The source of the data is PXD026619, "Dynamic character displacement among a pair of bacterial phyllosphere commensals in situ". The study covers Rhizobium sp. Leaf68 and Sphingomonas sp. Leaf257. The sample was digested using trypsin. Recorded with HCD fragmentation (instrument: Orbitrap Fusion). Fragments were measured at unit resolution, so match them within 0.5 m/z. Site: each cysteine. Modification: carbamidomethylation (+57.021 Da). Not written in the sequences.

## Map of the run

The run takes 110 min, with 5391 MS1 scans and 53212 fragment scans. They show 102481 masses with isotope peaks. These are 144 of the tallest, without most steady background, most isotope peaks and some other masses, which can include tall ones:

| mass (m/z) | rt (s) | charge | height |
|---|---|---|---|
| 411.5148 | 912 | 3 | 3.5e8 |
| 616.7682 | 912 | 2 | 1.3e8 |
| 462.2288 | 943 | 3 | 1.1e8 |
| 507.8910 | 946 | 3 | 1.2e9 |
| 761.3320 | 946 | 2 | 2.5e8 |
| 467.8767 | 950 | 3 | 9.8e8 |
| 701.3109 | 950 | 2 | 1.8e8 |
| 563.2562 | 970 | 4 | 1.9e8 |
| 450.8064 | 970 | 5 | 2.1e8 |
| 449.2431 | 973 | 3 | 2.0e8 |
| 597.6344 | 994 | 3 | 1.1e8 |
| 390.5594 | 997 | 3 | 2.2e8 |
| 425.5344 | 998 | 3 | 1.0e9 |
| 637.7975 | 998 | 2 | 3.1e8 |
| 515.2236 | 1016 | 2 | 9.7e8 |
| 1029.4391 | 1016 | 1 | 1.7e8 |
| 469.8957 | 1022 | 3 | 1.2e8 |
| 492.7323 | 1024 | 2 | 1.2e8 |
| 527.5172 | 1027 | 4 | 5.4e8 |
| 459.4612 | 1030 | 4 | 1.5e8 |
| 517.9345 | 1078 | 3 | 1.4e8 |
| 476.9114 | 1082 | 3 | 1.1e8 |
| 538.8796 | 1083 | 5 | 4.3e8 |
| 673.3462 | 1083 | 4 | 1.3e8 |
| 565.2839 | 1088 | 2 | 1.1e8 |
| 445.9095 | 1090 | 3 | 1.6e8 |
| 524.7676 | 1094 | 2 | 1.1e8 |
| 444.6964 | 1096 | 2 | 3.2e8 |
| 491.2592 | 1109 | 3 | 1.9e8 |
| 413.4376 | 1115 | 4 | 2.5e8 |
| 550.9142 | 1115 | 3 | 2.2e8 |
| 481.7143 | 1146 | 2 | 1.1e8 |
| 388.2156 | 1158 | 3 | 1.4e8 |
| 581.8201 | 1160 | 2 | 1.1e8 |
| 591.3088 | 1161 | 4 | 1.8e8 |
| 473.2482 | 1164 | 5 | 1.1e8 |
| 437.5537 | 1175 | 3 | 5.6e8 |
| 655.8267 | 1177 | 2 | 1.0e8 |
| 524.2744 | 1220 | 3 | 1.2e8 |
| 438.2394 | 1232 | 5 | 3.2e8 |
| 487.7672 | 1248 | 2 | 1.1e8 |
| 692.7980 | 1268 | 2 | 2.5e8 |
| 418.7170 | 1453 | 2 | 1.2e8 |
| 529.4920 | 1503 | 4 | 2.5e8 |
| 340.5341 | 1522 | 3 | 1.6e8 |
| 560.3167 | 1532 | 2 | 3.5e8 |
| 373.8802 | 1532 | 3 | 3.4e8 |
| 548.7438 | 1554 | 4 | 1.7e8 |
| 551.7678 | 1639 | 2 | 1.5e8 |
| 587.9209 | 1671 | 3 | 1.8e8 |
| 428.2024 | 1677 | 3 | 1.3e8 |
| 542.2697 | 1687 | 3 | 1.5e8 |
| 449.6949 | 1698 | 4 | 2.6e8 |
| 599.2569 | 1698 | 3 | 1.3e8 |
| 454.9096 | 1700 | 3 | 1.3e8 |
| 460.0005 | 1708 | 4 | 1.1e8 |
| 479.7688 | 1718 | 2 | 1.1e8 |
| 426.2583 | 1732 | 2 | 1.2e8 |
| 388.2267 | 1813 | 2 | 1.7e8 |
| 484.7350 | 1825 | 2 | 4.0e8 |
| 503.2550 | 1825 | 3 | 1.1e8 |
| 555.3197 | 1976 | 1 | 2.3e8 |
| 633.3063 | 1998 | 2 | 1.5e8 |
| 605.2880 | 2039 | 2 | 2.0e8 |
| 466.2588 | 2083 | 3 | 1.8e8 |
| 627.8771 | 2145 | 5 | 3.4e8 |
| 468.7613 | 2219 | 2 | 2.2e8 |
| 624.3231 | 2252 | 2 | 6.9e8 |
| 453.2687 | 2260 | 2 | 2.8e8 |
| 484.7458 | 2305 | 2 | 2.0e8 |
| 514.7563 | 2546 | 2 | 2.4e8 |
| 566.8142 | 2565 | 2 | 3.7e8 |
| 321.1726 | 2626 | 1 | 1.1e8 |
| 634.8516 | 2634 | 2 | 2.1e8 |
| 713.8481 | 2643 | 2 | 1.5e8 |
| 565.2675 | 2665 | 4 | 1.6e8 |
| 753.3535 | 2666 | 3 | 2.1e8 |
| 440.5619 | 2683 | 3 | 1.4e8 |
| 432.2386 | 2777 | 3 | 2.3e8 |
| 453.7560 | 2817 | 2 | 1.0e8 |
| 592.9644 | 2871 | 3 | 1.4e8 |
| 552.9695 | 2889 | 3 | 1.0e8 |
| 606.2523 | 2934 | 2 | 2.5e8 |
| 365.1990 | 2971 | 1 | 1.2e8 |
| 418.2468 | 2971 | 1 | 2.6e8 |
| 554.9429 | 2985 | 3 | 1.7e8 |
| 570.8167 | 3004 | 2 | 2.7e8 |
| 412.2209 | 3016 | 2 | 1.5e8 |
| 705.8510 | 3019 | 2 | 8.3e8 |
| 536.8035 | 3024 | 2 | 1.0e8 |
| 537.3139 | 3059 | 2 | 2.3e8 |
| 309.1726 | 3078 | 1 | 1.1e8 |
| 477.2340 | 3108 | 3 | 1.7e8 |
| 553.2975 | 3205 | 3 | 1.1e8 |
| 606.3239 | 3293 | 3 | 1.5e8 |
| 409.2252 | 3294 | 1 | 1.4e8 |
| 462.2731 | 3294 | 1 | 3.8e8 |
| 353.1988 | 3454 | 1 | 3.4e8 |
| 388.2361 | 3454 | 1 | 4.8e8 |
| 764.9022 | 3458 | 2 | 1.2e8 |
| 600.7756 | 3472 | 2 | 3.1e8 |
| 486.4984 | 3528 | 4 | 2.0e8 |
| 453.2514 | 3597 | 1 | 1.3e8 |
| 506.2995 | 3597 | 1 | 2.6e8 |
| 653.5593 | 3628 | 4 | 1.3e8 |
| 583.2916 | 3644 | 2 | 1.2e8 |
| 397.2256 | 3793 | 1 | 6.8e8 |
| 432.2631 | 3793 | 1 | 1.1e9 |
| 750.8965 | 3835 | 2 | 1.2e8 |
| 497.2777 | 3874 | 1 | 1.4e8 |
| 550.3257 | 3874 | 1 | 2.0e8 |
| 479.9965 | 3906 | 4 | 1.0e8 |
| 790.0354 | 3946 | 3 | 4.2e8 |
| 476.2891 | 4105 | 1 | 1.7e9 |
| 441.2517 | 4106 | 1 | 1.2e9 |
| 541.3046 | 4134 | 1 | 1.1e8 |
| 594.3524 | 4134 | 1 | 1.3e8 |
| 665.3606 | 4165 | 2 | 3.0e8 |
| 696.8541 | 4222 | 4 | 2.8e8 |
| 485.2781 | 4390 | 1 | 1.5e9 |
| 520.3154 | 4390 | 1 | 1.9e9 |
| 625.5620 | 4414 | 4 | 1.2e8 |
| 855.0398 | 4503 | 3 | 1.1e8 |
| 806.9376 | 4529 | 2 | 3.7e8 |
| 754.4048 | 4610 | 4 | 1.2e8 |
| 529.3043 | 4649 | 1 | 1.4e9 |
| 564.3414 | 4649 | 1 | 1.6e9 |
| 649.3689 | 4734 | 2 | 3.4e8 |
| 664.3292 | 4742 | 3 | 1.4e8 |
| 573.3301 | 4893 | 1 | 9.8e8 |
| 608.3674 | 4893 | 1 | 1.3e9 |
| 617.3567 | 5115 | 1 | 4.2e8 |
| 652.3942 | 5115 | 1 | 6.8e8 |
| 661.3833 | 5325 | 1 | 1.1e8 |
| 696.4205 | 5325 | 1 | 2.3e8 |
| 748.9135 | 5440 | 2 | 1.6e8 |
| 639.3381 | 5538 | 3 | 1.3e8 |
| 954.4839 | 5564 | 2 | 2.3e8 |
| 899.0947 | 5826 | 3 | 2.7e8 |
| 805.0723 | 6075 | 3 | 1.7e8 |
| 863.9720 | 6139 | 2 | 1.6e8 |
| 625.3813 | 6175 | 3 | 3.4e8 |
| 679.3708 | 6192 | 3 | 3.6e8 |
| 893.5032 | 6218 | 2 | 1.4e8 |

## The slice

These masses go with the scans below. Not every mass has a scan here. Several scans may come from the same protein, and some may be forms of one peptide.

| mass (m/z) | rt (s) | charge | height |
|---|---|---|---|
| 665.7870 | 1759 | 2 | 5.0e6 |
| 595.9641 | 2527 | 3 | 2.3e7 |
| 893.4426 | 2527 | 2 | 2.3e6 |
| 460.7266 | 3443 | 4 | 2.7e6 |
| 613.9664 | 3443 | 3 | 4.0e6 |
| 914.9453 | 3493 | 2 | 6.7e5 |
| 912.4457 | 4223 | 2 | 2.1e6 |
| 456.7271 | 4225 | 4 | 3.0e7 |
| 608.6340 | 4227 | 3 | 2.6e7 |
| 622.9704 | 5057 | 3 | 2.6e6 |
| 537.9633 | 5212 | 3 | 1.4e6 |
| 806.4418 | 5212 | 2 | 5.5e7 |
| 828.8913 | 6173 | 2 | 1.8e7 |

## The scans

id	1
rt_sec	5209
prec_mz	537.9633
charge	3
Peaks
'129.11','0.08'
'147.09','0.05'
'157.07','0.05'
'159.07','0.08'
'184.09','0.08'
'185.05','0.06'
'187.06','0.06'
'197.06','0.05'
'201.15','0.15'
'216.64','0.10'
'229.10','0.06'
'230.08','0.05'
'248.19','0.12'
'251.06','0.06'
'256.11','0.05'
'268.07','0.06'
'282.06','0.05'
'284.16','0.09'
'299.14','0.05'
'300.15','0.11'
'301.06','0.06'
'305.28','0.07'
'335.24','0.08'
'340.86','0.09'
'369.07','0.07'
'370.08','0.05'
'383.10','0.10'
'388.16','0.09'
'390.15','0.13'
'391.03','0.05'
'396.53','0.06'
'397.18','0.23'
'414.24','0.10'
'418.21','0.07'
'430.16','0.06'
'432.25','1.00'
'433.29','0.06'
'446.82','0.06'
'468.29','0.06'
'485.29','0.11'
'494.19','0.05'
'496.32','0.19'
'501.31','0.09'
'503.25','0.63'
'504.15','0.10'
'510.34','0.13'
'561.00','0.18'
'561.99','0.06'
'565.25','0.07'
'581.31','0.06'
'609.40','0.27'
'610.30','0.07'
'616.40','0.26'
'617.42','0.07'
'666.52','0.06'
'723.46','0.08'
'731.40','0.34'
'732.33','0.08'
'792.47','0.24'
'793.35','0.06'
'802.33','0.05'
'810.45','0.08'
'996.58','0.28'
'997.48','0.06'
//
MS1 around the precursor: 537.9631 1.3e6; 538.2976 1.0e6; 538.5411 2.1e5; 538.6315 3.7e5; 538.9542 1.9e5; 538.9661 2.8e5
Peptide candidates:
* VPWLIGGSADLAPSTK (high)
From: Transketolase (tkt, A0ABU5LTT5, Sphingomonas sanguinis)
Explained peaks: 129.11 (y_1-H2O) | 147.09 (y_1) | 159.07 (Imm-W) | 197.06 (b_2) | 216.64 (y_4(2+)) | 248.19 (y_2) | 335.24 (y_3) | 383.10 (b_3) | 414.24 (y_4-H2O) | 432.25 (y_4) | 433.29 (y_4+i) | 468.29 (a_4) | 485.29 (y_5-H2O) | 496.32 (b_4) | 503.25 (y_5) | 504.15 (y_5+i) | 609.40 (b_5) | 610.30 (b_5+i) | 616.40 (y_6) | 617.42 (y_6+i) | 666.52 (b_6) | 723.46 (b_7) | 731.40 (y_7) | 732.33 (y_7+i) | 792.47 (b_8-H2O) | 793.35 (b_8-H2O+i) | 810.45 (b_8) | 996.58 (b_10) | 997.48 (b_10+i)

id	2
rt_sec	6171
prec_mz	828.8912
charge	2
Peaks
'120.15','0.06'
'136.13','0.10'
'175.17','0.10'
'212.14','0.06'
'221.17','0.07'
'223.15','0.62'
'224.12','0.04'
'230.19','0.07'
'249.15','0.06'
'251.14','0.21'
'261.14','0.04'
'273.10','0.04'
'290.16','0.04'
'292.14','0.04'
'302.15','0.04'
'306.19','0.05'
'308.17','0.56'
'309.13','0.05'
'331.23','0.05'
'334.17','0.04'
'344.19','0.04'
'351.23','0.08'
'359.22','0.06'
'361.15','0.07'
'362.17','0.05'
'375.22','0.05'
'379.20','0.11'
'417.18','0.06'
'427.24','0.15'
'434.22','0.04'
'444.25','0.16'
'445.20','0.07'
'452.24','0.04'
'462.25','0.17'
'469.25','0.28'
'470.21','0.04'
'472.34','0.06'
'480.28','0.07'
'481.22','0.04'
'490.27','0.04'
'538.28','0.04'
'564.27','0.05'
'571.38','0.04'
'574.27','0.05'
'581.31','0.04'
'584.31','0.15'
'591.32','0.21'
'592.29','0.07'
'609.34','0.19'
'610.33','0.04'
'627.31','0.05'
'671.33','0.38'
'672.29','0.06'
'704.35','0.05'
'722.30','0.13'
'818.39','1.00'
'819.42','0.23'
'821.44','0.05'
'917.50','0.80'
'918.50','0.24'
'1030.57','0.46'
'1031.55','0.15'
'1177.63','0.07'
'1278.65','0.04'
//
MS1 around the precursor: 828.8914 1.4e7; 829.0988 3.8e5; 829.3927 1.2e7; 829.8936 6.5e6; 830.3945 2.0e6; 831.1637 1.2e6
Peptide candidates:
* SYGATFLVFSDYMR (high)
From: Transketolase (tkt, A0ABU5LTT5, Sphingomonas sanguinis)
Explained peaks: 120.15 (Imm-F) | 136.13 (Imm-Y) | 175.17 (y_1) | 223.15 (a_2) | 251.14 (b_2) | 290.16 (b_3-H2O) | 306.19 (y_2) | 308.17 (b_3) | 351.23 (a_4) | 361.15 (b_4-H2O) | 379.20 (b_4) | 462.25 (b_5-H2O) | 469.25 (y_3) | 470.21 (y_3+i) | 480.28 (b_5) | 584.31 (y_4) | 609.34 (b_6-H2O) | 627.31 (b_6) | 671.33 (y_5) | 672.29 (y_5+i) | 722.30 (b_7-H2O) | 818.39 (y_6) | 819.42 (y_6+i) | 821.44 (b_8-H2O) | 917.50 (y_7) | 918.50 (y_7+i) | 1030.57 (y_8) | 1031.55 (y_8+i) | 1177.63 (y_9) | 1278.65 (y_10)

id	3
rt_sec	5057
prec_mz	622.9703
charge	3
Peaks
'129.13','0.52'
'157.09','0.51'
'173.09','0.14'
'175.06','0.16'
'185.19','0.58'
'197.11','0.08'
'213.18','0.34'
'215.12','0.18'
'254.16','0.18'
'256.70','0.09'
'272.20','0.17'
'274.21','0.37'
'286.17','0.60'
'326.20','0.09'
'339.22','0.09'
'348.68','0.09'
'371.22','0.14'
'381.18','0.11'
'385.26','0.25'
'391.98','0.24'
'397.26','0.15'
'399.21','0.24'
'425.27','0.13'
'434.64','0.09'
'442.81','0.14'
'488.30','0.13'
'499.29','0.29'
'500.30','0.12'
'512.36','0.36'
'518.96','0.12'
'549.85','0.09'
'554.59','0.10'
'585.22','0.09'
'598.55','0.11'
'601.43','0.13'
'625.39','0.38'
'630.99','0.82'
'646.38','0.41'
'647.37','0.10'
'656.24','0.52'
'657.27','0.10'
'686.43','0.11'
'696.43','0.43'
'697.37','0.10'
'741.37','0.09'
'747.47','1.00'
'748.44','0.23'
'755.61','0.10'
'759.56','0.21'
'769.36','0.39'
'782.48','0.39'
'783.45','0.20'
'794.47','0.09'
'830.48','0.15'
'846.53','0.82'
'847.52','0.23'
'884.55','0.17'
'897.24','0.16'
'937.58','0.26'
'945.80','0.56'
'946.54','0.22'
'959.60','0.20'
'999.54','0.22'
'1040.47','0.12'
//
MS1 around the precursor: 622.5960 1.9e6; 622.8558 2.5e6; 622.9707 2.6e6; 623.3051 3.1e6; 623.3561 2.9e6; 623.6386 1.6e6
Peptide candidates:
* (carb)-EHSMGAIVDGMALSHLR (low)
From: Transketolase (tkt, A0ABU5LTT5, Sphingomonas sanguinis), if the peptide is right
Explained peaks: 157.09 (y_1-H2O) | 173.09 (b_1) | 175.06 (y_1) | 213.18 (y_3(2+)) | 256.70 (y_4(2+)) | 348.68 (y_6(2+)) | 385.26 (b_7(2+)) | 397.26 (b_3) | 425.27 (y_3) | 434.64 (b_8(2+)) | 442.81 (y_8(2+)) | 512.36 (y_4) | 549.85 (y_10(2+)) | 585.22 (b_5) | 625.39 (y_5) | 656.24 (b_6) | 657.27 (b_6+i) | 696.43 (y_6) | 697.37 (y_6+i) | 741.37 (a_7) | 769.36 (b_7) | 884.55 (y_8) | 999.54 (y_9) | 1040.47 (b_10)

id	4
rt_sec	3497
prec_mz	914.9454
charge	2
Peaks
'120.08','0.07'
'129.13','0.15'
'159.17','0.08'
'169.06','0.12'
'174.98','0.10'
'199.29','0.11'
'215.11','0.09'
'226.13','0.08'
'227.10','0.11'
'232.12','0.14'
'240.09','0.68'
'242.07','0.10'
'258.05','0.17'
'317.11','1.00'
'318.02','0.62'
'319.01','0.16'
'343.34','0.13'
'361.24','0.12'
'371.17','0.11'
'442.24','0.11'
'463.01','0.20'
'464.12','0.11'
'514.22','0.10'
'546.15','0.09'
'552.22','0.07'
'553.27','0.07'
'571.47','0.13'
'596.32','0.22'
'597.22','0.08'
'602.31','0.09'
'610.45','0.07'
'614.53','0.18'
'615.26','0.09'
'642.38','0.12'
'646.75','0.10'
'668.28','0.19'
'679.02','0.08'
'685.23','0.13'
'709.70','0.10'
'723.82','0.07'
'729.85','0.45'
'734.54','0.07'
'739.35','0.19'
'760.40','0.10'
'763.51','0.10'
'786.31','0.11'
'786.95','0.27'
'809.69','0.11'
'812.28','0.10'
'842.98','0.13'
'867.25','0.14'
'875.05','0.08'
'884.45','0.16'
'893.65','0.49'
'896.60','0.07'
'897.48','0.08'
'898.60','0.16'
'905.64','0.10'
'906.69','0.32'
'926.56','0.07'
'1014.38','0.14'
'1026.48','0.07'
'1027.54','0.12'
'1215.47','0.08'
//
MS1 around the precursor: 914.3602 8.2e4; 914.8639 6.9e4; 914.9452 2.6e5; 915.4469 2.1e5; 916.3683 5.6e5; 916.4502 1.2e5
Peptide candidates:
* (carb)-TLIKDGGSFQAGSYEGR (fairly high)
From: Transketolase (tkt, A0ABU5LTT5, Sphingomonas sanguinis)
Explained peaks: 120.08 (Imm-F) | 174.98 (y_1) | 215.11 (y_2-NH3) | 232.12 (y_2) | 240.09 (b_2-H2O) | 258.05 (b_2) | 343.34 (a_3) | 361.24 (y_3) | 371.17 (b_3) | 596.32 (b_5-H2O) | 614.53 (b_5) | 668.28 (y_6) | 729.85 (y_14(2+)) | 739.35 (y_7) | 786.31 (y_15(2+)) | 842.98 (y_16(2+)) | 867.25 (y_8) | 1014.38 (y_9) | 1215.47 (y_12)

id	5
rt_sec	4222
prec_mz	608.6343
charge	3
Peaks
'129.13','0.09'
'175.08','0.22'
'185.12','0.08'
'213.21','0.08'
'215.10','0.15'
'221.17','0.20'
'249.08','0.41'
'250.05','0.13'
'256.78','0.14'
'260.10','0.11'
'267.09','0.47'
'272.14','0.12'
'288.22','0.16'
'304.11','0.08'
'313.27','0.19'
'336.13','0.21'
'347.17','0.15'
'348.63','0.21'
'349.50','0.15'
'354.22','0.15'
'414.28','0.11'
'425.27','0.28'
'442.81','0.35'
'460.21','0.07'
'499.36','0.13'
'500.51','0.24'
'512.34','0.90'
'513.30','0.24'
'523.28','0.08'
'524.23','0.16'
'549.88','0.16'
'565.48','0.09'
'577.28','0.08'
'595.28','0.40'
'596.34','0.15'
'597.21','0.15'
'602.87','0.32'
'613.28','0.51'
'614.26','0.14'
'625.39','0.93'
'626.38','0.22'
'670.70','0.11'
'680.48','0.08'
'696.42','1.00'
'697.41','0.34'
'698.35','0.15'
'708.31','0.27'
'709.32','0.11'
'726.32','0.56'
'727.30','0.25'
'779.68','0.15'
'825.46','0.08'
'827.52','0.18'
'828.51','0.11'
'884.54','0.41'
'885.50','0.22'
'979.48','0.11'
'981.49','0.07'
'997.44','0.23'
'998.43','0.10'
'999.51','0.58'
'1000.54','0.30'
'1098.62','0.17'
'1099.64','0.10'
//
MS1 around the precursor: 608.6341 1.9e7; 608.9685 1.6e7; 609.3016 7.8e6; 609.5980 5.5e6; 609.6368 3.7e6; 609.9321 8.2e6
Peptide candidates:
* EHSMGAIVDGMALSHLR (high)
From: Transketolase (tkt, A0ABU5LTT5, Sphingomonas sanguinis)
Explained peaks: 175.08 (y_1) | 213.21 (y_3(2+)) | 249.08 (b_2-H2O) | 256.78 (y_4(2+)) | 267.09 (b_2) | 288.22 (y_2) | 313.27 (y_5(2+)) | 336.13 (b_3-H2O) | 354.22 (b_3) | 414.28 (y_7(2+)) | 425.27 (y_3) | 442.81 (y_8(2+)) | 499.36 (b_10(2+)) | 500.51 (y_9(2+)) | 512.34 (y_4) | 513.30 (y_4+i) | 524.23 (b_5-H2O) | 549.88 (y_10(2+)) | 595.28 (b_6-H2O) | 596.34 (b_6-H2O+i) | 602.87 (prec-H2O(3+)) | 613.28 (b_6) | 614.26 (b_6+i) | 625.39 (y_5) | 626.38 (y_5+i) | 670.70 (y_13(2+)) | 696.42 (y_6) | 697.41 (y_6+i) | 708.31 (b_7-H2O) | 709.32 (b_7-H2O+i) | 726.32 (b_7) | 727.30 (b_7+i) | 779.68 (y_15(2+)) | 825.46 (b_8 or b_16(2+)) | 827.52 (y_7) | 828.51 (y_7+i) | 884.54 (y_8) | 885.50 (y_8+i) | 979.48 (b_10-H2O) | 981.49 (y_9-H2O) | 997.44 (b_10) | 998.43 (b_10+i) | 999.51 (y_9) | 1000.54 (y_9+i) | 1098.62 (y_10) | 1099.64 (y_10+i)

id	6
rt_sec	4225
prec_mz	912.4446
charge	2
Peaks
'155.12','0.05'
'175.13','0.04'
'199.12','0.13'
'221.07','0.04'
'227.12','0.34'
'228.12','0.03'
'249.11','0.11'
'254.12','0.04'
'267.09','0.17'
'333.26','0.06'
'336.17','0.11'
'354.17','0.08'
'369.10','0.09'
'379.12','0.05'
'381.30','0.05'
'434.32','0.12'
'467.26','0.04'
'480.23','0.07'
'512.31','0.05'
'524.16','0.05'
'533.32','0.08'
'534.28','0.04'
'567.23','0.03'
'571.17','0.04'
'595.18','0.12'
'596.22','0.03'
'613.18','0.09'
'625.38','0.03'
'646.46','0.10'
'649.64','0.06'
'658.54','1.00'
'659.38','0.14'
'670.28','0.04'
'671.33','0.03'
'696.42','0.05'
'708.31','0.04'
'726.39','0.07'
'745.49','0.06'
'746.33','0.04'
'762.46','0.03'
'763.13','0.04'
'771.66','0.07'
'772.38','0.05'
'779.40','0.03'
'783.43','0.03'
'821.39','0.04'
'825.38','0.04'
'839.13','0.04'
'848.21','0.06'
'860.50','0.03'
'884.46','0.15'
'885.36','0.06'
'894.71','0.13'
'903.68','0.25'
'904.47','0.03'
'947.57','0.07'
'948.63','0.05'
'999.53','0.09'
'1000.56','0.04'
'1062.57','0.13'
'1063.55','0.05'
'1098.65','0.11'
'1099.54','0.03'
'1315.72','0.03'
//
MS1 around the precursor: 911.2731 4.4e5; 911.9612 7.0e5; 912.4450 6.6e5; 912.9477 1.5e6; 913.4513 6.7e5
The same neutral mass as scan 5, at another charge and at about the same time. Recurring here: that scan's y_1, y_4, y_5, y_6, y_8, y_9, y_10 and y_15(2+).
Peptide candidates:
* EHSMGAIVDGMALSHLR (high)
From: Transketolase (tkt, A0ABU5LTT5, Sphingomonas sanguinis)
Explained peaks: 175.13 (y_1) | 249.11 (b_2-H2O) | 267.09 (b_2) | 336.17 (b_3-H2O) | 354.17 (b_3) | 467.26 (b_4-H2O) | 512.31 (y_4) | 524.16 (b_5-H2O) | 595.18 (b_6-H2O) | 613.18 (b_6) | 625.38 (y_5) | 696.42 (y_6) | 708.31 (b_7-H2O) | 726.39 (b_7) | 779.40 (y_15(2+)) | 825.38 (b_8) | 884.46 (y_8) | 885.36 (y_8+i) | 903.68 (prec-H2O(2+)) | 999.53 (y_9) | 1000.56 (y_9+i) | 1098.65 (y_10) | 1099.54 (y_10+i)

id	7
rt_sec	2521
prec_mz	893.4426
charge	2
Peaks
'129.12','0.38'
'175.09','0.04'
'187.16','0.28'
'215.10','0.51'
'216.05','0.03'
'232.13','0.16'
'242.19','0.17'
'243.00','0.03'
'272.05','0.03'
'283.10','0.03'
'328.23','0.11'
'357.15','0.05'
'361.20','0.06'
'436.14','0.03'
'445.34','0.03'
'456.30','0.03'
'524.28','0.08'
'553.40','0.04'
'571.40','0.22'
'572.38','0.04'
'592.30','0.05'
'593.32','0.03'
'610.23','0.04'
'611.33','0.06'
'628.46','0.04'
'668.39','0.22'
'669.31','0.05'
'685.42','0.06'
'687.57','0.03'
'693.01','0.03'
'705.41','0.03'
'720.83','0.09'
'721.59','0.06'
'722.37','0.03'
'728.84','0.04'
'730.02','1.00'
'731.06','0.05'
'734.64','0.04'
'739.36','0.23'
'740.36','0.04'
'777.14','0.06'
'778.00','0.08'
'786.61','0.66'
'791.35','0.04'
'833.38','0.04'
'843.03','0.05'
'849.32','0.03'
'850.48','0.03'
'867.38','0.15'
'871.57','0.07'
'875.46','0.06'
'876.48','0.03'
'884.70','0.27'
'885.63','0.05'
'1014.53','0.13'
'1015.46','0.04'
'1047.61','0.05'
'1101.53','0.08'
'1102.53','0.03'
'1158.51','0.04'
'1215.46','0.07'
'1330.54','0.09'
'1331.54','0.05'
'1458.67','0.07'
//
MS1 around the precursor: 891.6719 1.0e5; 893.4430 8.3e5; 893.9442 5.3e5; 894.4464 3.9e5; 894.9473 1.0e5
Against scan 4, the neutral mass is about 43.01 Da lighter. The peaks in common include that scan's y_3, y_7, y_8, y_9, y_12, y_14(2+), y_15(2+) and y_16(2+). Moved by the same mass: that scan's b_2 to 215.10, b_3 to 328.23, b_5 to 571.40.
Peptide candidates:
* TLIKDGGSFQAGSYEGR (high)
From: Transketolase (tkt, A0ABU5LTT5, Sphingomonas sanguinis)
Explained peaks: 175.09 (y_1) | 187.16 (a_2) | 215.10 (b_2) | 232.13 (y_2) | 328.23 (b_3) | 361.20 (y_3) | 456.30 (b_4) | 524.28 (y_4) | 553.40 (b_5-H2O) | 571.40 (b_5) | 572.38 (b_5+i) | 628.46 (b_6) | 668.39 (b_7-NH3 or y_6) | 685.42 (b_7) | 720.83 (y_14-H2O(2+)) | 730.02 (y_14(2+)) | 739.36 (y_7) | 740.36 (y_7+i) | 786.61 (y_15(2+)) | 843.03 (y_16(2+)) | 849.32 (y_8-H2O) | 867.38 (y_8) | 884.70 (prec-H2O(2+)) | 1014.53 (y_9) | 1015.46 (y_9+i) | 1047.61 (b_10) | 1101.53 (y_10) | 1102.53 (y_10+i) | 1215.46 (y_12) | 1330.54 (y_13) | 1331.54 (y_13+i) | 1458.67 (y_14)

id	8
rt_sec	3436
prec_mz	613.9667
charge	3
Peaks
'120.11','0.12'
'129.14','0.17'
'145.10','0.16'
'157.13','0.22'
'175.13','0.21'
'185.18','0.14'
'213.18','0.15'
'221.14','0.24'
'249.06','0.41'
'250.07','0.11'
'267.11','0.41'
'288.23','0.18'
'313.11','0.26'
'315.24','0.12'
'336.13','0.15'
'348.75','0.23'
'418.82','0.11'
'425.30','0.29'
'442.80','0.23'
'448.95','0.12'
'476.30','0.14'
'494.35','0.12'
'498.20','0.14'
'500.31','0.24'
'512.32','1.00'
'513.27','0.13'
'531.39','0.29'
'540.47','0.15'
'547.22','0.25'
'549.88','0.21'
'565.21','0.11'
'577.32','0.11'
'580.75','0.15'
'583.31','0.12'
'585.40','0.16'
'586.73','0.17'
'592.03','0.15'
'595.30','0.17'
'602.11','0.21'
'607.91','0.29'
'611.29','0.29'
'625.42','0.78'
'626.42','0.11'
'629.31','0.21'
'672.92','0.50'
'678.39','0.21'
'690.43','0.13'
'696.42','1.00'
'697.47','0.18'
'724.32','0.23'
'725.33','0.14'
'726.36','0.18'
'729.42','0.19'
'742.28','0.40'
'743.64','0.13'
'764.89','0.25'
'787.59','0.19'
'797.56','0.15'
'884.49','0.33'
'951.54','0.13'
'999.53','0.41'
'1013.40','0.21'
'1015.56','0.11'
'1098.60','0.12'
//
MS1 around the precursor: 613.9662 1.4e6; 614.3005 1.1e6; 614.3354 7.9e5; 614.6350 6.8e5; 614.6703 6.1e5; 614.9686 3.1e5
Compared with scan 5, the neutral mass is about 16.00 Da heavier. The peaks in common include that scan's y_5, y_6, y_8, y_8(2+), y_9, y_9(2+), y_10 and y_10(2+). Shifted by that mass, divided by the ion's charge: that scan's b_6 to 629.31, b_7 to 742.28, b_10 to 1013.40, y_15(2+) to 787.59.
Peptide candidates:
* EHSM(ox)GAIVDGMALSHLR (high)
From: Transketolase (tkt, A0ABU5LTT5, Sphingomonas sanguinis)
Explained peaks: 157.13 (y_1-H2O) | 175.13 (y_1) | 213.18 (y_3(2+)) | 249.06 (b_2-H2O) | 267.11 (b_2) | 288.23 (y_2) | 315.24 (b_6(2+)) | 336.13 (b_3-H2O) | 348.75 (y_6(2+)) | 425.30 (y_3) | 442.80 (y_8(2+)) | 494.35 (y_4-H2O) | 498.20 (b_10-H2O(2+)) | 500.31 (y_9(2+)) | 512.32 (y_4) | 513.27 (y_4+i) | 549.88 (y_10(2+)) | 611.29 (b_6-H2O) | 625.42 (y_5) | 626.42 (y_5+i) | 629.31 (b_6) | 678.39 (y_6-H2O) | 696.42 (y_6) | 697.47 (y_6+i) | 724.32 (b_7-H2O) | 725.33 (b_7-H2O+i) | 742.28 (b_7) | 787.59 (y_15(2+)) | 884.49 (y_8) | 999.53 (y_9) | 1013.40 (b_10) | 1098.60 (y_10)

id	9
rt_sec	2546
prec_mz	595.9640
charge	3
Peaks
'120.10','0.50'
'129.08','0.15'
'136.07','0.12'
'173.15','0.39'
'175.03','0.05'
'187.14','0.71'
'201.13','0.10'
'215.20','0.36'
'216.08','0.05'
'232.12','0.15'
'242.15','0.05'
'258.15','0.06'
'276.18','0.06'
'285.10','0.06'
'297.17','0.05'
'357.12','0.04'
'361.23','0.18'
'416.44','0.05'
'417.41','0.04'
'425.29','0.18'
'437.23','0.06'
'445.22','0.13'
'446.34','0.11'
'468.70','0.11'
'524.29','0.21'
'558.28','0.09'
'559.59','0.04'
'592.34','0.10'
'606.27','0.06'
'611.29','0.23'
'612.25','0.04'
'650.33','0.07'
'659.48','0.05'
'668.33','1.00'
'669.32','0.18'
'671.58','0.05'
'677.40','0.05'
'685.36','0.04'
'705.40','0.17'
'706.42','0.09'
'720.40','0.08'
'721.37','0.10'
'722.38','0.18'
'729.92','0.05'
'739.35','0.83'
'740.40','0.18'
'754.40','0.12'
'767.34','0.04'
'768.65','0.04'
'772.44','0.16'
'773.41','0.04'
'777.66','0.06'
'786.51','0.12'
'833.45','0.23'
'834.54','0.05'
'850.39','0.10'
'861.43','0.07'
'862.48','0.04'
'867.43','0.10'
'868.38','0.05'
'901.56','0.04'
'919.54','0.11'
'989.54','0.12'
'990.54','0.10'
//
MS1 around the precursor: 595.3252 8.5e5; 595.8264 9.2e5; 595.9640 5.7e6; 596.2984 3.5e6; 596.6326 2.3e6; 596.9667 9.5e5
The same neutral mass as scan 7, in a different charge state and at about the same time. Recurring here: that scan's y_1, y_2, y_3, y_4, y_7, y_8, y_14(2+) and y_15(2+).
Peptide candidates:
* TLIKDGGSFQAGSYEGR (high)
From: Transketolase (tkt, A0ABU5LTT5, Sphingomonas sanguinis)
Explained peaks: 120.10 (Imm-F) | 136.07 (Imm-Y) | 175.03 (y_1) | 187.14 (a_2) | 215.20 (b_2) | 232.12 (y_2) | 361.23 (y_3) | 425.29 (y_8-H2O(2+)) | 524.29 (y_4) | 611.29 (y_5) | 612.25 (y_5+i) | 650.33 (y_6-H2O) | 668.33 (y_6) | 669.32 (y_6+i) | 685.36 (b_7) | 722.38 (y_7-NH3) | 729.92 (y_14(2+)) | 739.35 (y_7) | 740.40 (y_7+i) | 754.40 (b_8-H2O) | 772.44 (b_8) | 773.41 (b_8+i) | 786.51 (y_15(2+)) | 850.39 (y_8-NH3) | 867.43 (y_8) | 868.38 (y_8+i) | 901.56 (b_9-H2O) | 919.54 (b_9)

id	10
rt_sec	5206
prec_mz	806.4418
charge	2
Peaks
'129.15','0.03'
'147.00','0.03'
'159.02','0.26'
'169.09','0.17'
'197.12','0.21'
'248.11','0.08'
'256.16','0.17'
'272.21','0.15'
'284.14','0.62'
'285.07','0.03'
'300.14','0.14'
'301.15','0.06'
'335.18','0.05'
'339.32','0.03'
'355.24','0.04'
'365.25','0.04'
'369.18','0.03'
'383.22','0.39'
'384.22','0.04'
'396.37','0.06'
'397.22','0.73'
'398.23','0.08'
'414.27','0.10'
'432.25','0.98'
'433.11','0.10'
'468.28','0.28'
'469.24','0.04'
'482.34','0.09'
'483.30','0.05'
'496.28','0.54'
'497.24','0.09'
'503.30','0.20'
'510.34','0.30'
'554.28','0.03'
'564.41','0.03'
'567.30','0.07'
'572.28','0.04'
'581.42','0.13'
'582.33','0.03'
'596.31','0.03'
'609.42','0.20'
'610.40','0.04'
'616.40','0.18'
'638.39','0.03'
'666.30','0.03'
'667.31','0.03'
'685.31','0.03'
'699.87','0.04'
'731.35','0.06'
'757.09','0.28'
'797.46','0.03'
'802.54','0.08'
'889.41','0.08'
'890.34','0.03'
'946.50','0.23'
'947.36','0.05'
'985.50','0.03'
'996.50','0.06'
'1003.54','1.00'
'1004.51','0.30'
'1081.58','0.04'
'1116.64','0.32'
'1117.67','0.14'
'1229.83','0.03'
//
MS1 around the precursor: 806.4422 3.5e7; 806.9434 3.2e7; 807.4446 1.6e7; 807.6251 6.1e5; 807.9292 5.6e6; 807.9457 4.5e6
The same neutral mass as scan 1, in a different charge state and at about the same time. Recurring here: scan 1's b_10, y_1, y_2, y_3, y_4, y_5, y_6 and y_7.
Peptide candidates:
* VPWLIGGSADLAPSTK (high)
From: Transketolase (tkt, A0ABU5LTT5, Sphingomonas sanguinis)
Explained peaks: 129.15 (y_1-H2O) | 147.00 (y_1) | 159.02 (Imm-W) | 169.09 (a_2) | 197.12 (b_2) | 248.11 (y_2) | 335.18 (y_3) | 355.24 (a_3) | 365.25 (b_3-H2O) | 383.22 (b_3) | 384.22 (b_3+i) | 414.27 (y_4-H2O) | 432.25 (y_4) | 433.11 (y_4+i) | 468.28 (a_4) | 496.28 (b_4) | 497.24 (b_4+i) | 503.30 (y_5) | 581.42 (a_5) | 609.42 (b_5) | 610.40 (b_5+i) | 616.40 (y_6) | 638.39 (a_6) | 666.30 (b_6) | 731.35 (y_7) | 757.09 (y_15(2+)) | 797.46 (prec-H2O(2+)) | 802.54 (y_8) | 889.41 (y_9) | 890.34 (y_9+i) | 946.50 (y_10) | 947.36 (y_10+i) | 985.50 (y_11-H2O) | 996.50 (b_10) | 1003.54 (y_11) | 1004.51 (y_11+i) | 1081.58 (a_11) | 1116.64 (y_12) | 1117.67 (y_12+i) | 1229.83 (y_13)

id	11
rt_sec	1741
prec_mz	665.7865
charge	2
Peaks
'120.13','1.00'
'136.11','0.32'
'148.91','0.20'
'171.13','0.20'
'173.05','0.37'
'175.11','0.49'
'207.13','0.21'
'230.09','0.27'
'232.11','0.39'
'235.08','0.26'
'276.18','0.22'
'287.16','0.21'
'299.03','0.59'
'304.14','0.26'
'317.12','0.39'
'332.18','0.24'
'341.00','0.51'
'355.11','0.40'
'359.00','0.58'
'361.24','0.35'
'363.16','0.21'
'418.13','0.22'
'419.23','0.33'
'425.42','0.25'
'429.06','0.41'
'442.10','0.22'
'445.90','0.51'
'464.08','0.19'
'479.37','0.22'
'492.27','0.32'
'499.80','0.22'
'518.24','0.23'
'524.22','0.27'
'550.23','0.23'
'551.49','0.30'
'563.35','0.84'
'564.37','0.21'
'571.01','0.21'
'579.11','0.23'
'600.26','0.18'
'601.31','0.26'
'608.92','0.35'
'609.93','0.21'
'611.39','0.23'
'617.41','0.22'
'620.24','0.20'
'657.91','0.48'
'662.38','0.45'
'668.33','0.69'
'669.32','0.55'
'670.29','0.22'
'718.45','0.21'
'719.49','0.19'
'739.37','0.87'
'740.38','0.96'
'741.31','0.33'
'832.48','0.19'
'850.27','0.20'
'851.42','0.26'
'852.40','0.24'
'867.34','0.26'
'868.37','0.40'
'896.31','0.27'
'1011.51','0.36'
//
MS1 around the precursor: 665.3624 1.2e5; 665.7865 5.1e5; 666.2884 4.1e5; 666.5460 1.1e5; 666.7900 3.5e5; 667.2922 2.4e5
Compared with scan 9, the neutral mass is about 455.31 Da lighter. Recurring here: scan 9's y_1, y_2, y_3, y_4, y_5, y_6, y_7 and y_8. Shifted by that mass: scan 9's b_7 to 230.09 (b_3 here), b_8 to 317.12 (b_4 here), b_9 to 464.08 (b_5 here).
Peptide candidates:
* DGGSFQAGSYEGR (high)
From: Transketolase (tkt, A0ABU5LTT5, Sphingomonas sanguinis)
Explained peaks: 120.13 (Imm-F) | 136.11 (Imm-Y) | 173.05 (b_2) | 175.11 (y_1) | 230.09 (b_3) | 232.11 (y_2) | 299.03 (b_4-H2O) | 317.12 (b_4) | 361.24 (y_3) | 464.08 (b_5) | 524.22 (y_4) | 551.49 (y_10(2+)) | 611.39 (y_5) | 668.33 (y_6) | 739.37 (y_7) | 867.34 (y_8)

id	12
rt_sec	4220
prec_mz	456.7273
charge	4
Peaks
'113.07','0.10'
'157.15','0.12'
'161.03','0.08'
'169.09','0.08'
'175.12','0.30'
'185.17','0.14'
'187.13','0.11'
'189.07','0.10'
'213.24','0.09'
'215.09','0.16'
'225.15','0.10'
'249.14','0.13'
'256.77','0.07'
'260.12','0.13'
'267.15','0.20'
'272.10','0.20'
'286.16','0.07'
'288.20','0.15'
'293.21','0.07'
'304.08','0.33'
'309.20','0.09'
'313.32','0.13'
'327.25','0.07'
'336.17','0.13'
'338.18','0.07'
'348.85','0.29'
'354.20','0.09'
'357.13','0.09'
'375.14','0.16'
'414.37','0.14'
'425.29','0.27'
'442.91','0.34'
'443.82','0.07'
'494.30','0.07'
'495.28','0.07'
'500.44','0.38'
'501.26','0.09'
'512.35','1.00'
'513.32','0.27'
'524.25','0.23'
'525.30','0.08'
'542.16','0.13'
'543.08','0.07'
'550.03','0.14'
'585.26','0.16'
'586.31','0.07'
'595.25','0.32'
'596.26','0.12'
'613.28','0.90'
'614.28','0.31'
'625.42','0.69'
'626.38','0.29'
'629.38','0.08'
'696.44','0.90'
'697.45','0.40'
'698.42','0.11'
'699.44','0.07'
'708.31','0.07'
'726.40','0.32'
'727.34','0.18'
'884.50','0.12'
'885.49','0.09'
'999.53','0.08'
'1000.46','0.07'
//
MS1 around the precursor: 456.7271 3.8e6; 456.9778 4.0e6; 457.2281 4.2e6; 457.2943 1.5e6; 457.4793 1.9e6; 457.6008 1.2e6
Same neutral mass as scan 5, in a different charge state and at about the same time. The peaks in common include scan 5's y_5(2+), y_6, y_7(2+), y_8, y_8(2+), y_9, y_9(2+) and y_10(2+).
Peptide candidates:
* EHSMGAIVDGMALSHLR (high)
From: Transketolase (tkt, A0ABU5LTT5, Sphingomonas sanguinis)
Explained peaks: 157.15 (y_1-H2O) | 175.12 (y_1) | 213.24 (y_3(2+)) | 249.14 (b_2-H2O) | 256.77 (y_4(2+)) | 267.15 (b_2) | 272.10 (b_5(2+)) | 288.20 (y_2) | 313.32 (y_5(2+)) | 336.17 (b_3-H2O) | 348.85 (y_6(2+)) | 354.20 (b_3) | 414.37 (y_7(2+)) | 425.29 (y_3) | 442.91 (y_8(2+)) | 494.30 (y_4-H2O) | 500.44 (y_9(2+)) | 512.35 (y_4) | 513.32 (y_4+i) | 524.25 (b_5-H2O) | 525.30 (b_5-H2O+i) | 542.16 (b_5) | 550.03 (y_10(2+)) | 585.26 (a_6) | 595.25 (b_6-H2O) | 596.26 (b_6-H2O+i) | 613.28 (b_6) | 614.28 (b_6+i) | 625.42 (y_5) | 626.38 (y_5+i) | 696.44 (y_6) | 697.45 (y_6+i) | 708.31 (b_7-H2O) | 726.40 (b_7) | 727.34 (b_7+i) | 884.50 (y_8) | 885.49 (y_8+i) | 999.53 (y_9)

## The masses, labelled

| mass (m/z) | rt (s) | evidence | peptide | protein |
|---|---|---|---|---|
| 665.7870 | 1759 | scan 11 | DGGSFQAGSYEGR | tkt |
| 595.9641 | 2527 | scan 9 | TLIKDGGSFQAGSYEGR | tkt |
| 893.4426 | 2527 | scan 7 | TLIKDGGSFQAGSYEGR | tkt |
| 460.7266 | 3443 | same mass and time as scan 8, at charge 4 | EHSM(ox)GAIVDGMALSHLR | tkt |
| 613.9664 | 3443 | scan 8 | EHSM(ox)GAIVDGMALSHLR | tkt |
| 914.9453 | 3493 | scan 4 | (carb)-TLIKDGGSFQAGSYEGR | tkt |
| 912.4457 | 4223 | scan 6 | EHSMGAIVDGMALSHLR | tkt |
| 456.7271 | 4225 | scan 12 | EHSMGAIVDGMALSHLR | tkt |
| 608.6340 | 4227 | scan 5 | EHSMGAIVDGMALSHLR | tkt |
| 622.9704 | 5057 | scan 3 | (carb)-EHSMGAIVDGMALSHLR (uncertain) | tkt, if the peptide is right |
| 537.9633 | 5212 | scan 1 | VPWLIGGSADLAPSTK | tkt |
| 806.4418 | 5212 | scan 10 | VPWLIGGSADLAPSTK | tkt |
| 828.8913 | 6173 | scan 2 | SYGATFLVFSDYMR | tkt |

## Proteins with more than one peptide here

- Scans 1, 2, 4, 5, 6, 7, 8, 9, 10, 11 and 12: 5 peptides of Transketolase (tkt, A0ABU5LTT5, Sphingomonas sanguinis). These scans cover residues 400-432 and 440-470 of its 695 residues. Scan 3 may belong here too.